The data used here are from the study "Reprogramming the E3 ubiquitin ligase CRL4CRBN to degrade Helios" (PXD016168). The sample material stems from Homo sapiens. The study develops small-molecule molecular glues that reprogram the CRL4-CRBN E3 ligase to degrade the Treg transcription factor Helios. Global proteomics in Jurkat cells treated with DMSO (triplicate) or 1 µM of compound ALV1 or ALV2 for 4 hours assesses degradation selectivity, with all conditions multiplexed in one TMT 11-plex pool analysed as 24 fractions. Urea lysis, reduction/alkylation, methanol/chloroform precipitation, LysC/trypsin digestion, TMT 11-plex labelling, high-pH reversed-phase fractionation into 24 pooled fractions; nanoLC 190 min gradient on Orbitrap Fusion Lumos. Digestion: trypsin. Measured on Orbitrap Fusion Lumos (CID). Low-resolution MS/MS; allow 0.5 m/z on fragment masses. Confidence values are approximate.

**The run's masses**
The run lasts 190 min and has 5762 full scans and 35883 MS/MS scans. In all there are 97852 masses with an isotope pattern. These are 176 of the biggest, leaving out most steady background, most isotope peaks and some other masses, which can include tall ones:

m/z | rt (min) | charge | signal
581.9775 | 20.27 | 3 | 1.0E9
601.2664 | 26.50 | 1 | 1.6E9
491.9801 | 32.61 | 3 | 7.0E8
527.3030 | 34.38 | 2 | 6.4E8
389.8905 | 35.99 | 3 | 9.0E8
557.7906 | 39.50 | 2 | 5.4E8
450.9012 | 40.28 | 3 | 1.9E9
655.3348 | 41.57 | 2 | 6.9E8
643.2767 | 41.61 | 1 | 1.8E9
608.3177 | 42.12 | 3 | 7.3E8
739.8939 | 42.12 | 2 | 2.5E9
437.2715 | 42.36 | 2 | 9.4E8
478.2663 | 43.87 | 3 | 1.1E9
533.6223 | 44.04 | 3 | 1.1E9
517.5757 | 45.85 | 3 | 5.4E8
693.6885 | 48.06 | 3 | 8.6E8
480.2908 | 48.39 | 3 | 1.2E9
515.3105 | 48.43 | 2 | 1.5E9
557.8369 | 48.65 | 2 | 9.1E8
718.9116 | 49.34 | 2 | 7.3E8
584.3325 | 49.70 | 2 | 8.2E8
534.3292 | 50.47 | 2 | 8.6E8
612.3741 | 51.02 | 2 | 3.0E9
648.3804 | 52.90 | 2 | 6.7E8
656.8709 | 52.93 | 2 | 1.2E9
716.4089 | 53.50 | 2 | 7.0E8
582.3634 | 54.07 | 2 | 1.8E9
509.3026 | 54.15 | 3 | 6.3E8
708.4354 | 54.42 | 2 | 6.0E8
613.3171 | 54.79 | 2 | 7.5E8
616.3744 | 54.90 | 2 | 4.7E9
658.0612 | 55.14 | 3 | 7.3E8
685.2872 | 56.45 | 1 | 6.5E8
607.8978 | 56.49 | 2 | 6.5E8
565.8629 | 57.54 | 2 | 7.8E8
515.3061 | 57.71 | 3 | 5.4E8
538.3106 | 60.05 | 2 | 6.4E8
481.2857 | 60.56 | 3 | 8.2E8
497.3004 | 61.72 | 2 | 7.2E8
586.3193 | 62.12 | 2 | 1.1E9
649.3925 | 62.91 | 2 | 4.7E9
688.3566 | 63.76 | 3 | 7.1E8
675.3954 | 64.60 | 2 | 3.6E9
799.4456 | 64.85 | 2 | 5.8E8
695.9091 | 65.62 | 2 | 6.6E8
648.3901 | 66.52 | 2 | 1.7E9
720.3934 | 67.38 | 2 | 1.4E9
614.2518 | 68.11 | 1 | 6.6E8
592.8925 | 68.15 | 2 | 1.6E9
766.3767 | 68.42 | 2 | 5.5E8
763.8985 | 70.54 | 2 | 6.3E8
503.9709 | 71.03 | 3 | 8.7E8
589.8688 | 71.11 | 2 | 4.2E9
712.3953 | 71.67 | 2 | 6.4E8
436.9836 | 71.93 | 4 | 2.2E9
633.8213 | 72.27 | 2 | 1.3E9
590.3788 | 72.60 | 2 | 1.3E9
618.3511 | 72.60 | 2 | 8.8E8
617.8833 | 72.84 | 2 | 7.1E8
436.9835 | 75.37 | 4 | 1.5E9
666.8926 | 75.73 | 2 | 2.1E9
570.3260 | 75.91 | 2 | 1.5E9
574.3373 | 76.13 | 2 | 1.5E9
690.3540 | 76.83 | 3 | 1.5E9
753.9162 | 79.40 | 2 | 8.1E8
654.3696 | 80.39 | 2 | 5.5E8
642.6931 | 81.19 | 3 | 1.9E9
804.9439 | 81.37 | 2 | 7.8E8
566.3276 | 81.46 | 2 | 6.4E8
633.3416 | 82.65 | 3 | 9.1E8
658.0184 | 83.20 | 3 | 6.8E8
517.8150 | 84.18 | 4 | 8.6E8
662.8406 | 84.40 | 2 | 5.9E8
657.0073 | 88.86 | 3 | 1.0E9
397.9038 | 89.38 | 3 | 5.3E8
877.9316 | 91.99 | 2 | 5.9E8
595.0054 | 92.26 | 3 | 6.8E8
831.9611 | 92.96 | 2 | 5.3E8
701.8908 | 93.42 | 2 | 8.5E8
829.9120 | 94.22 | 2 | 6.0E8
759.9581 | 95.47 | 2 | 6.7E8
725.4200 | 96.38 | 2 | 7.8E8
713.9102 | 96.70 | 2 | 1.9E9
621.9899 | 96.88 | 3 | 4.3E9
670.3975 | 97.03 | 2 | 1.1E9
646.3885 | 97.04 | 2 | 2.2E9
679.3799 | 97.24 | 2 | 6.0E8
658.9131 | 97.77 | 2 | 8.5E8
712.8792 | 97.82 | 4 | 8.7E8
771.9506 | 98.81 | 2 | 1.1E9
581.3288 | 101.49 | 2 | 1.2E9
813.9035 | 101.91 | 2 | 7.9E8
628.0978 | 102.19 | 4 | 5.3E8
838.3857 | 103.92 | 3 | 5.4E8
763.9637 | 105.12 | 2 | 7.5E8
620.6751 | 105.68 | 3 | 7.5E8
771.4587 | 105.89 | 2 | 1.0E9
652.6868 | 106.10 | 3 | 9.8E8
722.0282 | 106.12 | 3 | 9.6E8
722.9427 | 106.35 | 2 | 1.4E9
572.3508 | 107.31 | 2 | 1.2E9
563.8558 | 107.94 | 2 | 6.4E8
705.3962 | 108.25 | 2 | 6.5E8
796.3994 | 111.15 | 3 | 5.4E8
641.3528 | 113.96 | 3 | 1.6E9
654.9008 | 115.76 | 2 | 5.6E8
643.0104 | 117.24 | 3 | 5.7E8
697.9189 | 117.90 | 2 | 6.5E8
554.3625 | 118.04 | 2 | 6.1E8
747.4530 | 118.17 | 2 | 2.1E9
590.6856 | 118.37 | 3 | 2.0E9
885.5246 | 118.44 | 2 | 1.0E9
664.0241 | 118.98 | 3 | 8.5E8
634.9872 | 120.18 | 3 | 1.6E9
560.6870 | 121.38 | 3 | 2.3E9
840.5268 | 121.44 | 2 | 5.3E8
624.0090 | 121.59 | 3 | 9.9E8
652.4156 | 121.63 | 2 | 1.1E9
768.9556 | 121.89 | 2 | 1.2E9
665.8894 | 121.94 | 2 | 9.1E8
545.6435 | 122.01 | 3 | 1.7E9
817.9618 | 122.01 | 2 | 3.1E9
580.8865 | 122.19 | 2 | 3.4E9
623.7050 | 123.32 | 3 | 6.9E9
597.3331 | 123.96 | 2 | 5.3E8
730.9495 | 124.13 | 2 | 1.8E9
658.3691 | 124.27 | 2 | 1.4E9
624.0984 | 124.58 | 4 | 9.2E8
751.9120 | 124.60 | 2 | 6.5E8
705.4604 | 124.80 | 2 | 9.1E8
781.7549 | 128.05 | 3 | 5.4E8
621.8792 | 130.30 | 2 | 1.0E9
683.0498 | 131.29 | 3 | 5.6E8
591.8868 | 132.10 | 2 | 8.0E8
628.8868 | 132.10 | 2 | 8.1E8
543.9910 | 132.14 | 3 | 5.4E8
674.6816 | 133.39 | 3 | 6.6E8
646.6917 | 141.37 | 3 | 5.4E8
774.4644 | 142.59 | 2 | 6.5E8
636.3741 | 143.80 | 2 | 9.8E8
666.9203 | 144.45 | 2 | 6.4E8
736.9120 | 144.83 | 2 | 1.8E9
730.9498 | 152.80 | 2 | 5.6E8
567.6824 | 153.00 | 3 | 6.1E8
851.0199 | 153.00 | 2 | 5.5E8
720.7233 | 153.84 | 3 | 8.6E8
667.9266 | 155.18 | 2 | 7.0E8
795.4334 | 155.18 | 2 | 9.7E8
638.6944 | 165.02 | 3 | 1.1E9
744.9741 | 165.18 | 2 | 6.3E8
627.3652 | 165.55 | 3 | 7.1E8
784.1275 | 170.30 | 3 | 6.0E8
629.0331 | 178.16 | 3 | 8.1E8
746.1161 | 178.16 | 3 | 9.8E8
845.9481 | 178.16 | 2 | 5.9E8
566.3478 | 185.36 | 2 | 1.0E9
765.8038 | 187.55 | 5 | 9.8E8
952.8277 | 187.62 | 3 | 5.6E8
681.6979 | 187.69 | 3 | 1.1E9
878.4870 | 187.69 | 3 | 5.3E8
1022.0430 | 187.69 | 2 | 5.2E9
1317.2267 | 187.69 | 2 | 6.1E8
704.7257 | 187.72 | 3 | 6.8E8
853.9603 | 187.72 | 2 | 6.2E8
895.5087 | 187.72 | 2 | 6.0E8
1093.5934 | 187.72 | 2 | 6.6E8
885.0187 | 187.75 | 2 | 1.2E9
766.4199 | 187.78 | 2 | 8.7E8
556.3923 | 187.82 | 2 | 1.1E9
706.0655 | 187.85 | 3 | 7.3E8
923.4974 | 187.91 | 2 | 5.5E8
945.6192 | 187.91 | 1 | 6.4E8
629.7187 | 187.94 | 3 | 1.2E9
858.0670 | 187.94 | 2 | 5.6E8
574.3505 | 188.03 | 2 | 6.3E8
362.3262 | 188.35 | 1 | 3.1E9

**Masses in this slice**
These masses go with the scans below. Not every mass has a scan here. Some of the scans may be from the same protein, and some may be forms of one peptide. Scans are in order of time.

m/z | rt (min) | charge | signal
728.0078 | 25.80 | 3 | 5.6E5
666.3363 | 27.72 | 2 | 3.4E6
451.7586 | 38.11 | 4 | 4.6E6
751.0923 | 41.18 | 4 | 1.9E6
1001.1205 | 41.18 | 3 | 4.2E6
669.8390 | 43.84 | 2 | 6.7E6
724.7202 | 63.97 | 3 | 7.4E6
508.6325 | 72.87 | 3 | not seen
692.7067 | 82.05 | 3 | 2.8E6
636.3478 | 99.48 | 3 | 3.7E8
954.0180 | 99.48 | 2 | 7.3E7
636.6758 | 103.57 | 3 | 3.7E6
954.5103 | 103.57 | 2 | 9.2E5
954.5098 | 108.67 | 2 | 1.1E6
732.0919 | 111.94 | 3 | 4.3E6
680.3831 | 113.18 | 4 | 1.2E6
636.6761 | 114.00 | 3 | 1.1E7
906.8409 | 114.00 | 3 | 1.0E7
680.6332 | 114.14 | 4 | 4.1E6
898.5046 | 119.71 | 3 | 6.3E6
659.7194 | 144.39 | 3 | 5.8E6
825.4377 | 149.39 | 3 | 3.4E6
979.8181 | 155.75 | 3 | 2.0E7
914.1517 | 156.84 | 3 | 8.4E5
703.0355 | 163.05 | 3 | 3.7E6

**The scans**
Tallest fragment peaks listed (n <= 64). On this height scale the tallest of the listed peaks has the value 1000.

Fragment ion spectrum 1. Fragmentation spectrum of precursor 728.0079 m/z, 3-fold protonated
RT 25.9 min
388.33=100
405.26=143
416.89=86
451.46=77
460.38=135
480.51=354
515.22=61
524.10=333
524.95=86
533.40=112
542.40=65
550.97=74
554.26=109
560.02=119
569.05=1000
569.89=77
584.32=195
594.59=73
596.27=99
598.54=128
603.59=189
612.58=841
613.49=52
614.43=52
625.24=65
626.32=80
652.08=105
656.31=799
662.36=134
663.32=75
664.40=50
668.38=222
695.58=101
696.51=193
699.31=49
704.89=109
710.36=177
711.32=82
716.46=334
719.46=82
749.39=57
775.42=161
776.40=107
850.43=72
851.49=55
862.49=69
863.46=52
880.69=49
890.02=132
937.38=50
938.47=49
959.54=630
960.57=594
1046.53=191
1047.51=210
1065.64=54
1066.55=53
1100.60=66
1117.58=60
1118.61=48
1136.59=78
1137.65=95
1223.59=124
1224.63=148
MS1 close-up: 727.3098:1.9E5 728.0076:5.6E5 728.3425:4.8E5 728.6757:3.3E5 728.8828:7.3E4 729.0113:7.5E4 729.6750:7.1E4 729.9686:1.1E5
Interpretation: [TMT6plex]-NC[Carbamidomethyl]SASTSQASPSPC[Carbamidomethyl]ITER
Probability: 0.99
Explained peaks: 405.26 y3; 775.42 y6; 862.49 y7; 959.54 y8; 480.51 y8²⁺; 1046.53 y9; 524.10 y9²⁺; 1117.58 y10; 662.36 b4; 749.39 b5; 850.43 b6; 937.38 b7; 1065.64 b8; 533.40 b8²⁺; 1136.59 b9; 569.05 b9²⁺; 1223.59 b10; 612.58 b10²⁺; 614.43 y11-H2O²⁺; 1047.51 b8-H2O; 652.08 b11-H2O²⁺; 695.58 b12-H2O²⁺; 663.32 b4 iso1

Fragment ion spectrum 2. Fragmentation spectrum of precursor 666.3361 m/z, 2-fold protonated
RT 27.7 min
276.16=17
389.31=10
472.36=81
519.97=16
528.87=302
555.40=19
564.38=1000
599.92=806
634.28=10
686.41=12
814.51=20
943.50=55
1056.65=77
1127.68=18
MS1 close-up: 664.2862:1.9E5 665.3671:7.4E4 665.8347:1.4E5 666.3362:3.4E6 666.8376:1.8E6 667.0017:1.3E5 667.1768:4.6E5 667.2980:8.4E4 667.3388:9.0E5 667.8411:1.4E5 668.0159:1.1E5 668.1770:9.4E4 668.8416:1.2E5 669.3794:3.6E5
Interpretation: [TMT6plex]-AQQEQELAAD
Probability: 0.99
Explained peaks: 276.16 y3; 389.31 y4; 686.41 b4; 814.51 b5; 943.50 b6; 472.36 b6²⁺; 1056.65 b7; 1127.68 b8

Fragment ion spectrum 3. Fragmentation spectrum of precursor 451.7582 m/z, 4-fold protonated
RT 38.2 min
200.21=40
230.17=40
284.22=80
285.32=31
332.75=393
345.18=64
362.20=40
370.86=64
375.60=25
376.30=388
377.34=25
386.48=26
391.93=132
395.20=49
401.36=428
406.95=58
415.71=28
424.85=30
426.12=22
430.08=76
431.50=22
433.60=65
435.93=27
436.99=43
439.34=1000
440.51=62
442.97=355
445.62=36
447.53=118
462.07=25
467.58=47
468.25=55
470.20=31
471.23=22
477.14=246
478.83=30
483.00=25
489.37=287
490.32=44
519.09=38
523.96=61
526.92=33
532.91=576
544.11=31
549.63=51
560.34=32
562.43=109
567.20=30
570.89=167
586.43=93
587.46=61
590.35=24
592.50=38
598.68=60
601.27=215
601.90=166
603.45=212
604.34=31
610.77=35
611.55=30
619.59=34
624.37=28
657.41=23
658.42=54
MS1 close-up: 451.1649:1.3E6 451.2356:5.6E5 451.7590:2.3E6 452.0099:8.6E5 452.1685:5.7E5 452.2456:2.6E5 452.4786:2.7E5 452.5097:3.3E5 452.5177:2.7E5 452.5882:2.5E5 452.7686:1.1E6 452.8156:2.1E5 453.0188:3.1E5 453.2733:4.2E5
Interpretation: [TMT6plex]-RYDALSEHNLK[TMT6plex]
Probability: 0.99
Explained peaks: 376.30 y1; 489.37 y2; 603.45 y3; 570.89 y8²⁺; 332.75 b3²⁺; 532.91 b7²⁺; 601.27 b8²⁺; 401.36 b8³⁺; 439.34 b9³⁺; 477.14 b10³⁺; 586.43 y3-NH3; 447.53 precursor-H2O⁴⁺; 377.34 y1 iso1; 490.32 y2 iso1; 604.34 y3 iso1

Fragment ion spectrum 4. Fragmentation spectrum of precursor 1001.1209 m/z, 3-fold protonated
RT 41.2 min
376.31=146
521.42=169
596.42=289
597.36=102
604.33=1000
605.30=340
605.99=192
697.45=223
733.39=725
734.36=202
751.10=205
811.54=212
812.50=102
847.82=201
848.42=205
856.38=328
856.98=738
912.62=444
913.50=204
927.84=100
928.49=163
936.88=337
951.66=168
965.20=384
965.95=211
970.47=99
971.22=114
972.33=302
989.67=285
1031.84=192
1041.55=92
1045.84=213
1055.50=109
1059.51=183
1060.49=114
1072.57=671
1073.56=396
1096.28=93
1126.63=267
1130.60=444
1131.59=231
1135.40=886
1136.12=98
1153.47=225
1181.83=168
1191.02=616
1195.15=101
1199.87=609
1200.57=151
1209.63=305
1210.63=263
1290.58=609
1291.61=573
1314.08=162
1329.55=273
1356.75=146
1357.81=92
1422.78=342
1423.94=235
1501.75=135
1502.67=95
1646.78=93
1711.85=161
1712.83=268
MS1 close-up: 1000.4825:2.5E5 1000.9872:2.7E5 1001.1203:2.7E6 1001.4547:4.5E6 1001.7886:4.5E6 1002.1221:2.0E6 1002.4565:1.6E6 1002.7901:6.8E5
Interpretation: [TMT6plex]-DGSDEPGTAAC[Carbamidomethyl]PNGSFHC[Carbamidomethyl]TNTGYK[TMT6plex]
Probability: 0.99
Explained peaks: 376.31 y1; 596.42 y3; 697.45 y4; 811.54 y5; 912.62 y6; 1072.57 y7; 1209.63 y8; 1356.75 y9; 1711.85 y13; 856.38 y13²⁺; 936.88 y14²⁺; 972.33 y15²⁺; 1135.40 y19²⁺; 1199.87 y20²⁺; 1329.55 y23²⁺; 604.33 b4; 733.39 b5; 1059.51 b9; 1130.60 b10; 1290.58 b11; 1501.75 b13; 965.20 b17²⁺; 1045.84 b18²⁺; 1096.28 b19²⁺; 1153.47 b20²⁺; 521.42 y2-H2O; 1055.50 y7-NH3; 970.47 b8-H2O; 1041.55 b9-H2O; 597.36 y3 iso1; 605.30 b4 iso1; 734.36 b5 iso1; 812.50 y5 iso1; 913.50 y6 iso1; 1060.49 b9 iso1; 1073.56 y7 iso1; 1131.59 b10 iso1; 1210.63 y8 iso1; 1291.61 b11 iso1; 1357.81 y9 iso1; 1502.67 b13 iso1

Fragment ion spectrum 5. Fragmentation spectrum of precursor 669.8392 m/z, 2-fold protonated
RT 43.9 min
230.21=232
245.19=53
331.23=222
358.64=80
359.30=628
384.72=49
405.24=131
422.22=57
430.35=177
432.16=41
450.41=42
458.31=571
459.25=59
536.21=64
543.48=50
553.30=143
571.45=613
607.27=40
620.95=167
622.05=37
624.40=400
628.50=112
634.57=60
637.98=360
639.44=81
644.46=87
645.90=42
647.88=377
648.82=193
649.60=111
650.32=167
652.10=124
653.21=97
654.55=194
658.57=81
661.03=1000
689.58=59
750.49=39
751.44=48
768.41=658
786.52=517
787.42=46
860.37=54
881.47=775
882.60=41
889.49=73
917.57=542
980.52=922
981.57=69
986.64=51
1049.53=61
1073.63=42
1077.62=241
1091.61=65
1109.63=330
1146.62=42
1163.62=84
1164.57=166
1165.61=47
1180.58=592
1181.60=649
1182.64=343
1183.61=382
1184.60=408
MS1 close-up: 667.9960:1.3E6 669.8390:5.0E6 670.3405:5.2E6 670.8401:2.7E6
Interpretation: [TMT6plex]-EVLTNMC[Carbamidomethyl]SR
Probability: 0.99
Explained peaks: 422.22 y3; 553.30 y4; 768.41 y6; 384.72 y6²⁺; 881.47 y7; 980.52 y8; 359.30 b1; 458.31 b2; 571.45 b3; 786.52 b5; 917.57 b6; 1077.62 b7; 1164.57 b8; 245.19 y2-NH3; 405.24 y3-NH3; 536.21 y4-NH3; 650.32 y5-NH3; 750.49 y6-H2O; 751.44 y6-NH3; 654.55 b4-H2O; 1146.62 b8-H2O; 331.23 a1; 430.35 a2; 543.48 a3; 644.46 a4; 889.49 a6; 1049.53 a7; 661.03 precursor-H2O²⁺; 459.25 b2 iso1; 787.42 b5 iso1; 882.60 y7 iso1; 981.57 y8 iso1; 1165.61 b8 iso1

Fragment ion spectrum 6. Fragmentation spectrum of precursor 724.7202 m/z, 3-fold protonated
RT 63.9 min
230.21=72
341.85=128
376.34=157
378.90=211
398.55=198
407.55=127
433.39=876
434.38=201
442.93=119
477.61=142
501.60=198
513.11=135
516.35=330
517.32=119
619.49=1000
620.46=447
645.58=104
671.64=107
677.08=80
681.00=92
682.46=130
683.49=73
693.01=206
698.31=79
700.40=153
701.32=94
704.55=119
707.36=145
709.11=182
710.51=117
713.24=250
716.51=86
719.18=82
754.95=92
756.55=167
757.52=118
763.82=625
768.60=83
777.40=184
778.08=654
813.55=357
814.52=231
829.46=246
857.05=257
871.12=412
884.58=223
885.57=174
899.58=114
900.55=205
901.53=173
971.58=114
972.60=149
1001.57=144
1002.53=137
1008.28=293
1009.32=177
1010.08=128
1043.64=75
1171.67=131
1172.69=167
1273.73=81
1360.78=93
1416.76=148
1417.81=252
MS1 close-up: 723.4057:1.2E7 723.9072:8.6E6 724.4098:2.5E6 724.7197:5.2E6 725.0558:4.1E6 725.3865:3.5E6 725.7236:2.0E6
Interpretation: [TMT6plex]-GTQPSLASAETSGHWGK[TMT6plex]
Probability: 0.99
Explained peaks: 376.34 y1; 433.39 y2; 619.49 y3; 756.55 y4; 378.90 y4²⁺; 900.55 y6; 1001.57 y7; 516.35 b3; 884.58 b7; 971.58 b8; 1171.67 b10; 1416.76 b13; 709.11 b13²⁺; 777.40 b14²⁺; 682.46 b5-H2O; 768.60 b14-H2O²⁺; 407.55 y5²⁺ or b6²⁺; 671.64 b12-H2O²⁺ or y11-H2O²⁺; 813.55 y5 or b6; 434.38 y2 iso1; 517.32 b3 iso1; 620.46 y3 iso1

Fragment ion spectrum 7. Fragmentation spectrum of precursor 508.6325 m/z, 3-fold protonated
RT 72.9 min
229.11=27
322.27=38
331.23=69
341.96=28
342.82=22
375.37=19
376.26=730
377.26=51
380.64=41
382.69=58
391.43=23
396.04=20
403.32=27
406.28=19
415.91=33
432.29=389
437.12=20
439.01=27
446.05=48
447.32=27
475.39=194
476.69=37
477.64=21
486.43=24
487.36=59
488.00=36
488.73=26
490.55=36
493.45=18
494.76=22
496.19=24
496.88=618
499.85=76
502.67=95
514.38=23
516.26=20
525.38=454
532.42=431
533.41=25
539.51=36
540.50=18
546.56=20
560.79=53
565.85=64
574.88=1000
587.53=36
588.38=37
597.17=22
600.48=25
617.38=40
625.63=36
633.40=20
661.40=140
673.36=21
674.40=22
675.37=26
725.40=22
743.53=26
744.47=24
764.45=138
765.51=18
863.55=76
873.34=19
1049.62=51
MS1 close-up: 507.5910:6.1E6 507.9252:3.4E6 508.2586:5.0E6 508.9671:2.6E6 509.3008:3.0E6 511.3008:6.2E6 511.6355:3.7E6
Interpretation: [TMT6plex]-QTSAFVEGVK[TMT6plex]
Probability: 0.99
Explained peaks: 376.26 y1; 475.39 y2; 532.42 y3; 661.40 y4; 617.38 b4; 764.45 b5; 863.55 b6; 432.29 b6²⁺; 496.88 b7²⁺; 1049.62 b8; 525.38 b8²⁺; 574.88 b9²⁺; 514.38 y3-H2O; 502.67 precursor-H2O³⁺; 377.26 y1 iso1; 765.51 b5 iso1

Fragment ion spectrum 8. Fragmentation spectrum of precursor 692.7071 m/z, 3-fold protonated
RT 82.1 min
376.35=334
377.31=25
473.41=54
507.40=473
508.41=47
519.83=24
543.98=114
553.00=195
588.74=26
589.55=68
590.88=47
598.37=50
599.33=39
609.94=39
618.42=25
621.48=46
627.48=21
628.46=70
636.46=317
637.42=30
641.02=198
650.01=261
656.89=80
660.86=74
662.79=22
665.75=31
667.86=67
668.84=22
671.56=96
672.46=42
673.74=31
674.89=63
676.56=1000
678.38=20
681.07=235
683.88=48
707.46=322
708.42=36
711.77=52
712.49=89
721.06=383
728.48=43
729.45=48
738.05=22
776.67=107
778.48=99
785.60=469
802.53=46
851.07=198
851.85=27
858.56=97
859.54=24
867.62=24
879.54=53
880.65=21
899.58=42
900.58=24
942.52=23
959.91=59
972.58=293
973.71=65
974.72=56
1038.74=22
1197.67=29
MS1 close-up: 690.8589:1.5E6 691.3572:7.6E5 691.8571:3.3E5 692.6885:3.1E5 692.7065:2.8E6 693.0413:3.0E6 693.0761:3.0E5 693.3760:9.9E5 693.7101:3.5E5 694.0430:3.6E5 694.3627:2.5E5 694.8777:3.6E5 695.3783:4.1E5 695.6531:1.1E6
Interpretation: [TMT6plex]-AVEVTENPQTAAEMK[TMT6plex]
Probability: 0.99
Explained peaks: 376.35 y1; 507.40 y2; 636.46 y3; 707.46 y4; 778.48 y5; 879.54 y6; 553.00 y8²⁺; 609.94 y9²⁺; 628.46 b4; 729.45 b5; 858.56 b6; 972.58 b7; 1197.67 b9; 650.01 b10²⁺; 721.06 b12²⁺; 785.60 b13²⁺; 851.07 b14²⁺; 618.42 y3-H2O; 543.98 y8-H2O²⁺; 641.02 b10-H2O²⁺; 676.56 b11-H2O²⁺; 776.67 b13-H2O²⁺; 377.31 y1 iso1; 508.41 y2 iso1; 637.42 y3 iso1; 708.42 y4 iso1; 859.54 b6 iso1; 880.65 y6 iso1; 973.71 b7 iso1

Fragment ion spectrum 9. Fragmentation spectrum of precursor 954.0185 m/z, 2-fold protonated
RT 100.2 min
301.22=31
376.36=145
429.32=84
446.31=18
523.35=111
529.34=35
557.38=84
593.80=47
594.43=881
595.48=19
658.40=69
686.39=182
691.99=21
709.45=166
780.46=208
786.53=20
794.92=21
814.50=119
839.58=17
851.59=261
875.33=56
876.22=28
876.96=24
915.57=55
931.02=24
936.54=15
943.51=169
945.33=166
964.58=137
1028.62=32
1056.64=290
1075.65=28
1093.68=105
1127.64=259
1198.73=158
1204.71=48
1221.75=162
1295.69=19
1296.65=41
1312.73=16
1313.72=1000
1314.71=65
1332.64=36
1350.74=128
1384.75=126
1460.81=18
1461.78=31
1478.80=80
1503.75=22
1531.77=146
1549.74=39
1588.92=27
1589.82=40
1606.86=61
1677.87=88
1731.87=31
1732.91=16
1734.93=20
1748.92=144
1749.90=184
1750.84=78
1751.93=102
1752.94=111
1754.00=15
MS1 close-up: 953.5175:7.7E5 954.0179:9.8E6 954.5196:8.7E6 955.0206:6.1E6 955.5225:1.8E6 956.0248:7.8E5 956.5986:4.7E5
Relative to scan 2, this peptide measures about 575.36 Da heavier. Shared peaks include that scan's b4, b5, b6, b7 and b8. Shifted by that mass: scan 2's y3 to 851.59 (y6 here), y4 to 964.58 (y7 here).
Interpretation: [TMT6plex]-AQQEQELAADAFK[TMT6plex]
Probability: 0.99
Explained peaks: 376.36 y1; 523.35 y2; 594.43 y3; 709.45 y4; 780.46 y5; 851.59 y6; 964.58 y7; 1093.68 y8; 1221.75 y9; 1350.74 y10; 1478.80 y11; 1606.86 y12; 301.22 b1; 429.32 b2; 557.38 b3; 686.39 b4; 814.50 b5; 943.51 b6; 1056.64 b7; 1127.64 b8; 1198.73 b9; 1313.72 b10; 1384.75 b11; 1531.77 b12; 1075.65 y8-H2O; 1204.71 y9-NH3; 1332.64 y10-H2O; 1460.81 y11-H2O; 1461.78 y11-NH3; 1588.92 y12-H2O; 1589.82 y12-NH3; 794.92 y12-H2O²⁺; 1295.69 b10-H2O; 1296.65 b10-NH3; 529.34 a3; 658.40 a4; 786.53 a5; 915.57 a6; 1028.62 a7; 1503.75 a12; 945.33 precursor-H2O²⁺; 595.48 y3 iso1; 1314.71 b10 iso1

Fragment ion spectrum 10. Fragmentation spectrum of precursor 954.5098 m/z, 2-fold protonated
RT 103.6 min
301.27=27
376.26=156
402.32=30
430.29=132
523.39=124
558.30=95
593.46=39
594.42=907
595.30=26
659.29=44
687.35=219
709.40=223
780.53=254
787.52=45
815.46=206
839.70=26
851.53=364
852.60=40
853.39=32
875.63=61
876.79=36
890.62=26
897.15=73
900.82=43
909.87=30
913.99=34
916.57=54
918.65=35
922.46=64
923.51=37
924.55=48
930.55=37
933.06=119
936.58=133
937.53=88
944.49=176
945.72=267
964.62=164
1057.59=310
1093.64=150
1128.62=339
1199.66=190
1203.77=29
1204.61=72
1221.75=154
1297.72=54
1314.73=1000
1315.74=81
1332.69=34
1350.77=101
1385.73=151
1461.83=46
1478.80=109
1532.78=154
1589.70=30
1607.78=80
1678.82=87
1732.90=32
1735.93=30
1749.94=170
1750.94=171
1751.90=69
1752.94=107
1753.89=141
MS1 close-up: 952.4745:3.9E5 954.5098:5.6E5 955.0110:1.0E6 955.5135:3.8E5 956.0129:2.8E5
Compared with scan 9, the neutral mass is about 0.98 Da heavier. The peaks in common include that scan's y4, y5, y6, y7, y8, y9, y10 and y11.
Interpretation: [TMT6plex]-AQ[Deamidated]QEQELAADAFK[TMT6plex]
Probability: 0.98
Explained peaks: 376.26 y1; 523.39 y2; 594.42 y3; 709.40 y4; 780.53 y5; 851.53 y6; 964.62 y7; 1093.64 y8; 1221.75 y9; 1350.77 y10; 1478.80 y11; 1607.78 y12; 301.27 b1; 430.29 b2; 558.30 b3; 687.35 b4; 815.46 b5; 944.49 b6; 1057.59 b7; 1128.62 b8; 1199.66 b9; 1314.73 b10; 1385.73 b11; 1532.78 b12; 1203.77 y9-H2O; 1204.61 y9-NH3; 1332.69 y10-H2O; 1461.83 y11-NH3; 1589.70 y12-H2O; 1297.72 b10-NH3; 402.32 a2; 659.29 a4; 787.52 a5; 916.57 a6; 945.72 precursor-H2O²⁺; 595.30 y3 iso1; 852.60 y6 iso1; 1315.74 b10 iso1

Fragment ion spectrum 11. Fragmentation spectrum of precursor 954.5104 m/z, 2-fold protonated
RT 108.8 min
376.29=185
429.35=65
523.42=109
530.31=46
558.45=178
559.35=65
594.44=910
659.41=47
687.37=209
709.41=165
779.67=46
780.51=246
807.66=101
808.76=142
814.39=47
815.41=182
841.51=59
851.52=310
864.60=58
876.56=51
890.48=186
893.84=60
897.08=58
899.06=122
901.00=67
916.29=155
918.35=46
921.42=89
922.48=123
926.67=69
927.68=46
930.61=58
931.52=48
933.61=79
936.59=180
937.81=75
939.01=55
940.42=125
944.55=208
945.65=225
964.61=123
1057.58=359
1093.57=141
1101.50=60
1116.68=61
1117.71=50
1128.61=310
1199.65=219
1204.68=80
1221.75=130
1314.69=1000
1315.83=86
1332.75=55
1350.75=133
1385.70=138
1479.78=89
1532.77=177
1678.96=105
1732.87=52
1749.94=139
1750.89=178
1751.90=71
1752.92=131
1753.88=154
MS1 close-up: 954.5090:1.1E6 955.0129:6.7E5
The same precursor as scan 10, but 5 min later. A modification may sit on another residue here, which would move the fragments between the two sites. The peaks in common include that scan's y3, y4, y5, y6, y7, y8, y9 and y10.
Interpretation: [TMT6plex]-AQQ[Deamidated]EQELAADAFK[TMT6plex]
Probability: 0.95
Explained peaks: 376.29 y1; 523.42 y2; 594.44 y3; 709.41 y4; 780.51 y5; 851.52 y6; 964.61 y7; 1093.57 y8; 1221.75 y9; 1350.75 y10; 1479.78 y11; 429.35 b2; 558.45 b3; 687.37 b4; 815.41 b5; 944.55 b6; 1057.58 b7; 1128.61 b8; 1199.65 b9; 1314.69 b10; 1385.70 b11; 1532.77 b12; 1204.68 y9-NH3; 1332.75 y10-H2O; 530.31 a3; 659.41 a4; 945.65 precursor-H2O²⁺; 559.35 b3 iso1; 1315.83 b10 iso1

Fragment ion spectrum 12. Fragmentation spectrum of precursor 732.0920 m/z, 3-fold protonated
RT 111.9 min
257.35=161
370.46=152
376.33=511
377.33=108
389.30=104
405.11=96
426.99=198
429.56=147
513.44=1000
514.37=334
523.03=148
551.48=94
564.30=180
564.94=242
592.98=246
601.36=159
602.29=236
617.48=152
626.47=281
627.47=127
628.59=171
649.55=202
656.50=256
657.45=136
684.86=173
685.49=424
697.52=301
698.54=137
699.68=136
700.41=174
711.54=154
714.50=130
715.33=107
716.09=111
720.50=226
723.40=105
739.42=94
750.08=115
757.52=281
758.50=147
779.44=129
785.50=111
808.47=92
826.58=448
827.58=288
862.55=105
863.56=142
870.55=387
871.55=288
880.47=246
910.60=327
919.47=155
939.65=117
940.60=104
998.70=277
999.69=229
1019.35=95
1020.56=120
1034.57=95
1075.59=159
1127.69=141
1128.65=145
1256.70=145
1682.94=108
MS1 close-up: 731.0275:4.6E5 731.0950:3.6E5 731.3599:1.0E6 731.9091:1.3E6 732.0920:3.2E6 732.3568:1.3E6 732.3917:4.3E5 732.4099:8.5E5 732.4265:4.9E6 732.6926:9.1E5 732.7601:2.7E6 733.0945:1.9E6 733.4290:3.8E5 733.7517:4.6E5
Interpretation: [TMT6plex]-QANITLQEQIEAIHK[TMT6plex]
Probability: 0.99
Explained peaks: 376.33 y1; 513.44 y2; 257.35 y2²⁺; 626.47 y3; 697.52 y4; 826.58 y5; 939.65 y6; 551.48 y12³⁺; 919.47 y14²⁺; 656.50 b4; 757.52 b5; 870.55 b6; 998.70 b7; 1127.69 b8; 564.30 b8²⁺; 628.59 b9²⁺; 684.86 b10²⁺; 808.47 y5-H2O; 739.42 b5-H2O; 377.33 y1 iso1; 514.37 y2 iso1; 627.47 y3 iso1; 657.45 b4 iso1; 698.54 y4 iso1; 758.50 b5 iso1; 827.58 y5 iso1

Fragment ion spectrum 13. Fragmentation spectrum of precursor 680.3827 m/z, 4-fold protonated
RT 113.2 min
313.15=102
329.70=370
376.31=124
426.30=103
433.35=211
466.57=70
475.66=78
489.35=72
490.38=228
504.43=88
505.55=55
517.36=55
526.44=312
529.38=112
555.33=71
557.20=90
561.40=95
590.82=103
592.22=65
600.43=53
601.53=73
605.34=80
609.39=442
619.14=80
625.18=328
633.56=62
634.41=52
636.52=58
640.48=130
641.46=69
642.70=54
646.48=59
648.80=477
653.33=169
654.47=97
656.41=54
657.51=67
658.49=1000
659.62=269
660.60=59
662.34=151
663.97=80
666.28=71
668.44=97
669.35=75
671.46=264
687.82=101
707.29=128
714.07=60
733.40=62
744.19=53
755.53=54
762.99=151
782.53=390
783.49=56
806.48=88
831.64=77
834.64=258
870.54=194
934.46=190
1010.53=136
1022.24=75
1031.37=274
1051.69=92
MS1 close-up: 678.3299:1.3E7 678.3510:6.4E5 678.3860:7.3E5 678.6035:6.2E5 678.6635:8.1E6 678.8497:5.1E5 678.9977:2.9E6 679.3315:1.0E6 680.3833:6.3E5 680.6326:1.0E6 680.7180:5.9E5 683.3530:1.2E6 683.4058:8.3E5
Interpretation: [TMT6plex]-SVPPATPATPTSPATVDAAVPGAGK[TMT6plex]
Probability: 0.90
Explained peaks: 376.31 y1; 433.35 y2; 504.43 y3; 561.40 y4; 658.49 y5; 329.70 y5²⁺; 834.64 y16²⁺; 782.53 b6; 1051.69 b9; 526.44 b9²⁺; 1031.37 b20²⁺; 640.48 y5-H2O; 659.62 y5 iso1; 783.49 b6 iso1

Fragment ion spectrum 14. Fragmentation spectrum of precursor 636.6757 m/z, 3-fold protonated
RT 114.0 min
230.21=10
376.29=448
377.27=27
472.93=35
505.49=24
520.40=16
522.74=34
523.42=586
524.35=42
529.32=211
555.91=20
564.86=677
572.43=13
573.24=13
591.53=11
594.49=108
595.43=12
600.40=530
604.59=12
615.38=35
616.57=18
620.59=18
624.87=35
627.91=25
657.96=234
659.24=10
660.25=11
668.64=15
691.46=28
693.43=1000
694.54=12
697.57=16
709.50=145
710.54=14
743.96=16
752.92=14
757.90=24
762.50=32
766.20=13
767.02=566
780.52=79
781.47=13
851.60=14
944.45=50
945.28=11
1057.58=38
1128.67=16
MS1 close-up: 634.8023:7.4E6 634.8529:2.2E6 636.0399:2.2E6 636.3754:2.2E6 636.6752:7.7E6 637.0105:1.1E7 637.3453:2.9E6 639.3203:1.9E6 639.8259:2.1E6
Interpretation: [TMT6plex]-AQQEQ[Deamidated]ELAADAFK[TMT6plex]
Probability: 0.35
Alternatives: [TMT6plex]-AQQ[Deamidated]EQELAADAFK[TMT6plex] (0.30); [TMT6plex]-AQ[Deamidated]QEQELAADAFK[TMT6plex] (0.30)
Explained peaks, taking the likeliest candidate: 376.29 y1; 523.42 y2; 594.49 y3; 709.50 y4; 780.52 y5; 944.45 b6; 472.93 b6²⁺; 1057.58 b7; 1128.67 b8; 564.86 b8²⁺; 600.40 b9²⁺; 657.96 b10²⁺; 693.43 b11²⁺; 767.02 b12²⁺; 505.49 y2-H2O; 691.46 y4-H2O; 762.50 y5-H2O; 555.91 b8-H2O²⁺; 757.90 b12-H2O²⁺; 529.32 b7²⁺ or a3; 377.27 y1 iso1; 524.35 y2 iso1; 595.43 y3 iso1; 710.54 y4 iso1; 781.47 y5 iso1; 945.28 b6 iso1

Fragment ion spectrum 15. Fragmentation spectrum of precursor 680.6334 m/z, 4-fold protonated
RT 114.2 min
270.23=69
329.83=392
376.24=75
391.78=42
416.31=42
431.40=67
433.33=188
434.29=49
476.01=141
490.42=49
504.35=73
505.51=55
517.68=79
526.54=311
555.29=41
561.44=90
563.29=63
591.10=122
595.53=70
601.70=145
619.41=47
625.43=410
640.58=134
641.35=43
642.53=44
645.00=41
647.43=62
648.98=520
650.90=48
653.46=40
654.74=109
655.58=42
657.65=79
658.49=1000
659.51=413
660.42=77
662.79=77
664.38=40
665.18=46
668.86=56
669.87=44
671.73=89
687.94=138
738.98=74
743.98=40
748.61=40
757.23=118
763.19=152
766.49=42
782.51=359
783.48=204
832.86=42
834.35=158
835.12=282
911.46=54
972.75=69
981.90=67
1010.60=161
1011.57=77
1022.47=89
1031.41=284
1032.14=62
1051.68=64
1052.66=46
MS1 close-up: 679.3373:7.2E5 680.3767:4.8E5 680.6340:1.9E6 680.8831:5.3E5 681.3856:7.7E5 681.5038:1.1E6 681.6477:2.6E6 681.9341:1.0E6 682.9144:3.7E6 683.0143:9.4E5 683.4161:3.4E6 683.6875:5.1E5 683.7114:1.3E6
Interpretation: [TMT6plex]-SVPPATPATPTSPATVDAAVPGAGK[TMT6plex] isolated at M+1
Probability: 0.90
Explained peaks: 376.24 y1; 433.33 y2; 504.35 y3; 561.44 y4; 658.49 y5; 329.83 y5²⁺; 834.35 y16²⁺; 782.51 b6; 476.01 b8²⁺; 1051.68 b9; 526.54 b9²⁺; 625.43 b11²⁺; 668.86 b12²⁺; 1031.41 b20²⁺; 1010.60 y20-H2O²⁺; 434.29 y2 iso1; 659.51 y5 iso1; 783.48 b6 iso1; 1052.66 b9 iso1

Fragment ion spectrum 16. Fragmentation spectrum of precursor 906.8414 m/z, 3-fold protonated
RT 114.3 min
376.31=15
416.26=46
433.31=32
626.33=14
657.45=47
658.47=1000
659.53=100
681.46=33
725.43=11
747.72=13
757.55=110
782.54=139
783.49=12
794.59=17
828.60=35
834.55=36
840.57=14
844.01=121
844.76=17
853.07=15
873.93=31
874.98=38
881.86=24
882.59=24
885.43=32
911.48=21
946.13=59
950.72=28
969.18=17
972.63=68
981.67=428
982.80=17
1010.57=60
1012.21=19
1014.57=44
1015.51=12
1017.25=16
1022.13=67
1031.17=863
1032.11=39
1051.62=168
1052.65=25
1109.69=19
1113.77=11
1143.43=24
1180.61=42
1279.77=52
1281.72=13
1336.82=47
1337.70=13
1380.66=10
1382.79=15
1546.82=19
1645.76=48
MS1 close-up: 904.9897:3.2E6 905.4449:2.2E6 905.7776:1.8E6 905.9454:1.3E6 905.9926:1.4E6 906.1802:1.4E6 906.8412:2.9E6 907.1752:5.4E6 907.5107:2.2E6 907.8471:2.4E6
Same neutral mass as scan 13, in a different charge state. The peaks in common include that scan's b6, b9, b20²⁺, y1, y2, y5 and y16²⁺.
Interpretation: [TMT6plex]-SVPPATPATPTSPATVDAAVPGAGK[TMT6plex]
Probability: 0.99
Explained peaks: 376.31 y1; 433.31 y2; 658.47 y5; 757.55 y6; 828.60 y7; 1014.57 y9; 834.55 y16²⁺; 681.46 b5; 782.54 b6; 950.72 b8; 1051.62 b9; 1336.82 b12; 946.13 b18²⁺; 981.67 b19²⁺; 1031.17 b20²⁺; 882.59 y8-NH3; 911.48 y18-H2O²⁺; 1010.57 y20-H2O²⁺; 844.01 b16-H2O²⁺; 972.63 b19-H2O²⁺; 1022.13 b20-H2O²⁺; 659.53 y5 iso1; 783.49 b6 iso1; 1015.51 y9 iso1; 1052.65 b9 iso1; 1337.70 b12 iso1

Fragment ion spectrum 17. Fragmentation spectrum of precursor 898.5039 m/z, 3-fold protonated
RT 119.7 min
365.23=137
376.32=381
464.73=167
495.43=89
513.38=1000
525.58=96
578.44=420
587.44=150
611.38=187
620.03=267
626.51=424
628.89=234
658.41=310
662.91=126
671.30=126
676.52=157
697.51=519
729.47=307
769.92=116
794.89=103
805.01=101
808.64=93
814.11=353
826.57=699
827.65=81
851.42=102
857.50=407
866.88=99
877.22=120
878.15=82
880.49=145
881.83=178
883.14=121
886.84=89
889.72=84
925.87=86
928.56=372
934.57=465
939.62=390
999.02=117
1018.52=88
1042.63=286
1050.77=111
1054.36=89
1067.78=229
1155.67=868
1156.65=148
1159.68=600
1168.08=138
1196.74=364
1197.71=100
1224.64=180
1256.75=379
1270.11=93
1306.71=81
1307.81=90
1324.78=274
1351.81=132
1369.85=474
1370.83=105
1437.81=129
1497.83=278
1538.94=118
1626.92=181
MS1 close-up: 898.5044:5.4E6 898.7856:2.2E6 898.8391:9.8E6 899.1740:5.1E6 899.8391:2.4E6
Compared with scan 12, the neutral mass is about 499.24 Da heavier. Shared peaks include that scan's y1, y2, y3, y4, y5 and y6. Moved by the same mass: scan 12's b4 to 1155.67 (b9 here), b5 to 1256.75 (b10 here), b6 to 1369.85 (b11 here), b7 to 1497.83 (b12 here), b8 to 1626.92 (b13 here).
Interpretation: [TMT6plex]-TQQAAQANITLQEQIEAIHK[TMT6plex]
Probability: 0.99
Explained peaks: 376.32 y1; 513.38 y2; 626.51 y3; 697.51 y4; 826.57 y5; 939.62 y6; 1067.78 y7; 1196.74 y8; 1324.78 y9; 662.91 y9²⁺; 1437.81 y10; 1538.94 y11; 769.92 y11²⁺; 1018.52 y16²⁺; 1054.36 y17²⁺; 587.44 b3; 658.41 b4; 729.47 b5; 857.50 b6; 928.56 b7; 1042.63 b8; 1155.67 b9; 578.44 b9²⁺; 1256.75 b10; 628.89 b10²⁺; 1369.85 b11; 1497.83 b12; 1626.92 b13; 814.11 b13²⁺; 934.57 b15²⁺; 999.02 b16²⁺; 1159.68 b19²⁺; 495.43 y2-H2O; 808.64 y5-H2O; 1306.71 y9-H2O; 1307.81 y9-NH3; 620.03 b10-H2O²⁺; 1351.81 b11-H2O; 676.52 b11-H2O²⁺; 805.01 b13-H2O²⁺; 827.65 y5 iso1; 1156.65 b9 iso1; 1197.71 y8 iso1; 1370.83 b11 iso1

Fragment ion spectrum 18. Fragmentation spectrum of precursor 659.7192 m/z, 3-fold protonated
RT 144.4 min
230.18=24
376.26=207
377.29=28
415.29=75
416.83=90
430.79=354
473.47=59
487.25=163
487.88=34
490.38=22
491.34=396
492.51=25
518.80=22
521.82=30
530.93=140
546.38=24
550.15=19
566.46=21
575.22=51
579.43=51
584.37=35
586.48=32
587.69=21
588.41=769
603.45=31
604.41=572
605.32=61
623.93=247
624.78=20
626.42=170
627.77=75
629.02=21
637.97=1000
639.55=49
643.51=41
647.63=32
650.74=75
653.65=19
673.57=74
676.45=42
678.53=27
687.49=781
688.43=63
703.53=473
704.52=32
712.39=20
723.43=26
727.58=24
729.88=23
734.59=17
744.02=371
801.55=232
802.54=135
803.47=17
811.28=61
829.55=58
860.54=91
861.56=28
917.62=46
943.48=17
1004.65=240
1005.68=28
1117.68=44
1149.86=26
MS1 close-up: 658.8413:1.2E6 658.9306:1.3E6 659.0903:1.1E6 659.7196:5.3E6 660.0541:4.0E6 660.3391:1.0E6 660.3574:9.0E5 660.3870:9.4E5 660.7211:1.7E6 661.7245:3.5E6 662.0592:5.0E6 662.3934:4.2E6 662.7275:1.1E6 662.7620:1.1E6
Interpretation: [TMT6plex]-PEGLPHISDVVLDK[TMT6plex]
Probability: 0.99
Explained peaks: 376.26 y1; 491.34 y2; 604.41 y3; 703.53 y4; 802.54 y5; 917.62 y6; 1004.65 y7; 1117.68 y8; 676.45 y10²⁺; 626.42 b4; 723.43 b5; 860.54 b6; 430.79 b6²⁺; 487.25 b7²⁺; 530.93 b8²⁺; 588.41 b9²⁺; 637.97 b10²⁺; 687.49 b11²⁺; 744.02 b12²⁺; 801.55 b13²⁺; 586.48 y3-H2O; 377.29 y1 iso1; 492.51 y2 iso1; 605.32 y3 iso1; 704.52 y4 iso1; 803.47 y5 iso1; 861.56 b6 iso1; 1005.68 y7 iso1

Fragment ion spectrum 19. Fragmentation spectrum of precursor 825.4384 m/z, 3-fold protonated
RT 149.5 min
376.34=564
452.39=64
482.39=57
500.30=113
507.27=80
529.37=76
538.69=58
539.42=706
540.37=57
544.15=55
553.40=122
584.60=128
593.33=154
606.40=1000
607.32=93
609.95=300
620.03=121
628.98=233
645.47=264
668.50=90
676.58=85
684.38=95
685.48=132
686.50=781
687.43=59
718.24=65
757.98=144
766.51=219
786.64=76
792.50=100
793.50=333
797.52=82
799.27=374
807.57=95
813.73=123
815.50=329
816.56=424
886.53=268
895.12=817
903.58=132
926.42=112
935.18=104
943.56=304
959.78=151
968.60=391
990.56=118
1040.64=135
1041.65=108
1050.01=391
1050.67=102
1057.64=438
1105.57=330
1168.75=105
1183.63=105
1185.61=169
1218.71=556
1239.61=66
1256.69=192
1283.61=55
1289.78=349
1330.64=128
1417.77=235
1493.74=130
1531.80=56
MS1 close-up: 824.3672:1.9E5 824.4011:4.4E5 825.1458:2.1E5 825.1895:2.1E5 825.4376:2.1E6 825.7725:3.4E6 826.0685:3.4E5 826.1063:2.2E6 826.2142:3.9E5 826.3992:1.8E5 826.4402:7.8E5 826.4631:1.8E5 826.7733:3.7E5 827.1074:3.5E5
Interpretation: [TMT6plex]-YNVPISSDIAQNQEFYK[TMT6plex]
Probability: 0.99
Explained peaks: 376.34 y1; 539.42 y2; 686.50 y3; 815.50 y4; 943.56 y5; 1057.64 y6; 529.37 y6²⁺; 1185.61 y7; 593.33 y7²⁺; 1256.69 y8; 628.98 y8²⁺; 786.64 y11²⁺; 935.18 y14²⁺; 507.27 b2; 606.40 b3; 816.56 b5; 903.58 b6; 452.39 b6²⁺; 990.56 b7; 1105.57 b8; 553.40 b8²⁺; 1218.71 b9; 609.95 b9²⁺; 1289.78 b10; 645.47 b10²⁺; 1417.77 b11; 1531.80 b12; 766.51 b12²⁺; 895.12 b14²⁺; 968.60 b15²⁺; 1050.01 b16²⁺; 668.50 y3-H2O; 797.52 y4-H2O; 1040.64 y6-NH3; 1239.61 y8-NH3; 620.03 y8-H2O²⁺; 676.58 y9-H2O²⁺; 959.78 b15-H2O²⁺; 685.48 b4-H2O or y9²⁺; 886.53 y13²⁺ or b6-NH3; 540.37 y2 iso1; 607.32 b3 iso1; 687.43 y3 iso1

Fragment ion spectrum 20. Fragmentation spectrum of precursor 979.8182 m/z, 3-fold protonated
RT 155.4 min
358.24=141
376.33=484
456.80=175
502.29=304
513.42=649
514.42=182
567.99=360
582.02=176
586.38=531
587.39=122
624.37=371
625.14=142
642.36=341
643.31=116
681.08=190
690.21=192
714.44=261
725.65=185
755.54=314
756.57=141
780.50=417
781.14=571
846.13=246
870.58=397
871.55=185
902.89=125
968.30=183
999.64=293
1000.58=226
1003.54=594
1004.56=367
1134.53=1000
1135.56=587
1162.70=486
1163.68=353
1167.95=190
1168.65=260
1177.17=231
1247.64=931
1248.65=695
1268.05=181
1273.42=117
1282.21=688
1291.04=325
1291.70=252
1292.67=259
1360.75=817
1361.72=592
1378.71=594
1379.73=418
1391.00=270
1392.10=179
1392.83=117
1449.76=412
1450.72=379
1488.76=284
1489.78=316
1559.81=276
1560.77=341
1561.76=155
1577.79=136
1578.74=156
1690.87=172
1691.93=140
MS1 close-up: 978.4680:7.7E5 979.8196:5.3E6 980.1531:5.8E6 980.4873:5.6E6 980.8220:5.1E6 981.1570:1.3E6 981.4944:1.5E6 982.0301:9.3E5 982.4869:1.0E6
Interpretation: [TMT6plex]-QLDQC[Carbamidomethyl]EMILQASEYEDLEHK[TMT6plex]
Probability: 0.99
Explained peaks: 376.33 y1; 513.42 y2; 642.36 y3; 755.54 y4; 870.58 y5; 999.64 y6; 1162.70 y7; 582.02 y7²⁺; 1291.70 y8; 1378.71 y9; 1449.76 y10; 725.65 y10²⁺; 1577.79 y11; 1690.87 y12; 846.13 y12²⁺; 902.89 y13²⁺; 968.30 y14²⁺; 1291.04 y19²⁺; 358.24 b1; 586.38 b3; 714.44 b4; 1003.54 b6; 1134.53 b7; 1247.64 b8; 1360.75 b9; 1488.76 b10; 1559.81 b11; 780.50 b11²⁺; 624.37 y3-H2O or b8²⁺; 681.08 b9²⁺ or y9-H2O²⁺; 514.42 y2 iso1; 587.39 b3 iso1; 643.31 y3 iso1; 756.57 y4 iso1; 871.55 y5 iso1; 1000.58 y6 iso1; 1004.56 b6 iso1; 1135.56 b7 iso1; 1163.68 y7 iso1; 1248.65 b8 iso1; 1361.72 b9 iso1; 1379.73 y9 iso1; 1450.72 y10 iso1; 1489.78 b10 iso1; 1578.74 y11 iso1; 1691.93 y12 iso1

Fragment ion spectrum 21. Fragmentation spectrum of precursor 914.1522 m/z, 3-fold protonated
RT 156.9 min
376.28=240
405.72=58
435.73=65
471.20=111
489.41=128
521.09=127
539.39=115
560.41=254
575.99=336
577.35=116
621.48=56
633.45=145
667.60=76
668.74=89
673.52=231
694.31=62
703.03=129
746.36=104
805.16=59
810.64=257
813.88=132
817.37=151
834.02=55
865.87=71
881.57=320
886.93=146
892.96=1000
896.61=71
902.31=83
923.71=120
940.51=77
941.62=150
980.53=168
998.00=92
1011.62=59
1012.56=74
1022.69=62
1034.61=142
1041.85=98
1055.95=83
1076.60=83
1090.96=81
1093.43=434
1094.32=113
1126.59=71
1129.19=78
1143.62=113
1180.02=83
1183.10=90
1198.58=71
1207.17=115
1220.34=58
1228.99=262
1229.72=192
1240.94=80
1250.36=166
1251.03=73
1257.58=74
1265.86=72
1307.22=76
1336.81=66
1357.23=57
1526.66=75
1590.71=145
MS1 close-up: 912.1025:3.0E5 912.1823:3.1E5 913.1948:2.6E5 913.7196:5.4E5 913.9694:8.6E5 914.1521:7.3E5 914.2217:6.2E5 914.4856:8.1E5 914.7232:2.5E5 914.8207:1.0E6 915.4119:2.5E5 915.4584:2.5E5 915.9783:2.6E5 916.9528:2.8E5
Interpretation: [TMT6plex]-DSNSLAYYNM[Oxidation]AN[Deamidated]GAVIHLALK[TMT6plex]
Probability: 0.98
Explained peaks: 376.28 y1; 489.41 y2; 560.41 y3; 673.52 y4; 810.64 y5; 405.72 y5²⁺; 923.71 y6; 1022.69 y7; 575.99 y9²⁺; 1265.86 y10; 1336.81 y11; 998.00 y16²⁺; 1198.58 y20²⁺; 746.36 b5; 817.37 b6; 980.53 b7; 1143.62 b8; 1257.58 b9; 703.03 b10²⁺; 1590.71 b12; 1034.61 b17²⁺; 1090.96 b18²⁺; 1183.10 b20²⁺; 633.45 y10²⁺ or b4

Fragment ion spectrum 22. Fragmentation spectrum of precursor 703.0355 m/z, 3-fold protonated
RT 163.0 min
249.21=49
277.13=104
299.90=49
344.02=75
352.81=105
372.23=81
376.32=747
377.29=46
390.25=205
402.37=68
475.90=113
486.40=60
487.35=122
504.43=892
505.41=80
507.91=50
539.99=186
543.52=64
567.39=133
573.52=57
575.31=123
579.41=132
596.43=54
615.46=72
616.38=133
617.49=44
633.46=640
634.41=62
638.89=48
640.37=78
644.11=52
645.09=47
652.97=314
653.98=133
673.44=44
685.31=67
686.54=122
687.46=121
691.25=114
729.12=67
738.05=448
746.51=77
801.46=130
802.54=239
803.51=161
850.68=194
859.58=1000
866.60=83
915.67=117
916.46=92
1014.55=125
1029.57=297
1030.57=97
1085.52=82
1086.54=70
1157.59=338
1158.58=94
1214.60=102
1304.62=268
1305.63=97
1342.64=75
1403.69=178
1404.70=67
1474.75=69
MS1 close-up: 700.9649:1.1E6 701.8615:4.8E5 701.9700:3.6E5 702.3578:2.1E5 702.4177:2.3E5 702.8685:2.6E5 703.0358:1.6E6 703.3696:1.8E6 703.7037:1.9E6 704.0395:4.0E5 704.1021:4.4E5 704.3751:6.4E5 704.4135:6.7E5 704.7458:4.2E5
Interpretation: EFLPEGQDIGAFVAEQK[TMT6plex]
Probability: 0.99
Explained peaks: 376.32 y1; 504.43 y2; 633.46 y3; 352.81 y4²⁺; 803.51 y5; 402.37 y5²⁺; 475.90 y6²⁺; 539.99 y8²⁺; 596.43 y9²⁺; 746.51 y12²⁺; 859.58 y14²⁺; 277.13 b2; 390.25 b3; 487.35 b4; 616.38 b5; 673.44 b6; 801.46 b7; 1029.57 b9; 1157.59 b11; 579.41 b11²⁺; 1304.62 b12; 652.97 b12²⁺; 1403.69 b13; 1474.75 b14; 738.05 b14²⁺; 866.60 b16²⁺; 486.40 y2-H2O; 615.46 y3-H2O; 686.54 y4-H2O; 850.68 y14-H2O²⁺; 372.23 b3-H2O; 644.11 b12-H2O²⁺; 729.12 b14-H2O²⁺; 249.21 a2; 377.29 y1 iso1; 505.41 y2 iso1; 617.49 b5 iso1; 634.41 y3 iso1; 1030.57 b9 iso1; 1158.58 b11 iso1; 1305.63 b12 iso1; 1404.70 b13 iso1

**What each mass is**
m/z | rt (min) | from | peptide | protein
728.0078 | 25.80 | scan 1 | [TMT6plex]-NC[Carbamidomethyl]SASTSQASPSPC[Carbamidomethyl]ITER | ARL6IP4
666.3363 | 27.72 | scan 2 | [TMT6plex]-AQQEQELAAD | PRKCSH
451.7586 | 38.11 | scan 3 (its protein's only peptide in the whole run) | [TMT6plex]-RYDALSEHNLK[TMT6plex] | ZHX1 (rests on one peptide)
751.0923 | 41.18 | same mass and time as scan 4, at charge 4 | [TMT6plex]-DGSDEPGTAAC[Carbamidomethyl]PNGSFHC[Carbamidomethyl]TNTGYK[TMT6plex] | PRKCSH
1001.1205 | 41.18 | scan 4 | [TMT6plex]-DGSDEPGTAAC[Carbamidomethyl]PNGSFHC[Carbamidomethyl]TNTGYK[TMT6plex] | PRKCSH
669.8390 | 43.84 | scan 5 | [TMT6plex]-EVLTNMC[Carbamidomethyl]SR | DIS3L2
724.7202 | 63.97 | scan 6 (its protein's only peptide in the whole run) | [TMT6plex]-GTQPSLASAETSGHWGK[TMT6plex] | ZBTB3 (rests on one peptide)
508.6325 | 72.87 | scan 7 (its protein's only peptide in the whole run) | [TMT6plex]-QTSAFVEGVK[TMT6plex] | PUS3 (rests on one peptide)
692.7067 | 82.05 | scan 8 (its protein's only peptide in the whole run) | [TMT6plex]-AVEVTENPQTAAEMK[TMT6plex] | ERICH5 (rests on one peptide)
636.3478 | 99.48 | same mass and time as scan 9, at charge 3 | [TMT6plex]-AQQEQELAADAFK[TMT6plex] | PRKCSH
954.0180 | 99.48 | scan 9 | [TMT6plex]-AQQEQELAADAFK[TMT6plex] | PRKCSH
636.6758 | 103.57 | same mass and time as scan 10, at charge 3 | [TMT6plex]-AQ[Deamidated]QEQELAADAFK[TMT6plex] | PRKCSH
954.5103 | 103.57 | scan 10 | [TMT6plex]-AQ[Deamidated]QEQELAADAFK[TMT6plex] | PRKCSH
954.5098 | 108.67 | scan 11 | [TMT6plex]-AQQ[Deamidated]EQELAADAFK[TMT6plex] | PRKCSH
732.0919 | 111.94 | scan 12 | [TMT6plex]-QANITLQEQIEAIHK[TMT6plex] | SF3A1
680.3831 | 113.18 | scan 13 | [TMT6plex]-SVPPATPATPTSPATVDAAVPGAGK[TMT6plex] | PPP1R18
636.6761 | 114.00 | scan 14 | [TMT6plex]-AQQEQ[Deamidated]ELAADAFK[TMT6plex] (site uncertain) | PRKCSH
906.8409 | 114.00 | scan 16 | [TMT6plex]-SVPPATPATPTSPATVDAAVPGAGK[TMT6plex] | PPP1R18
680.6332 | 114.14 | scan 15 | [TMT6plex]-SVPPATPATPTSPATVDAAVPGAGK[TMT6plex] isolated at M+1 | PPP1R18
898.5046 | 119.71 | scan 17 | [TMT6plex]-TQQAAQANITLQEQIEAIHK[TMT6plex] | SF3A1
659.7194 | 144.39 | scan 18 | [TMT6plex]-PEGLPHISDVVLDK[TMT6plex] | EIF4G1
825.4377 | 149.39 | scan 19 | [TMT6plex]-YNVPISSDIAQNQEFYK[TMT6plex] | a variant or close relative of FOXP1
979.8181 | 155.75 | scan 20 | [TMT6plex]-QLDQC[Carbamidomethyl]EMILQASEYEDLEHK[TMT6plex] | HDDC2
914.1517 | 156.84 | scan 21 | [TMT6plex]-DSNSLAYYNM[Oxidation]AN[Deamidated]GAVIHLALK[TMT6plex] | SF3A1
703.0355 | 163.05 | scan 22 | EFLPEGQDIGAFVAEQK[TMT6plex] | EIF4G1

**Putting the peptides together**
- Scans 2, 4, 9, 10, 11 and 14: 3 peptides of Glucosidase 2 subunit beta (PRKCSH, P14314). These scans cover residues 60-83 and 207-219 of its 528 residues.
- Scans 12, 17 and 21: 3 peptides of Splicing factor 3A subunit 1 (SF3A1, Q15459). These scans cover residues 512-531 and 766-786 of its 793 residues.
- Scans 18 and 22: 2 peptides of Eukaryotic translation initiation factor 4 gamma 1 (EIF4G1, Q04637). These scans cover residues 630-643 and 1405-1421 of its 1599 residues.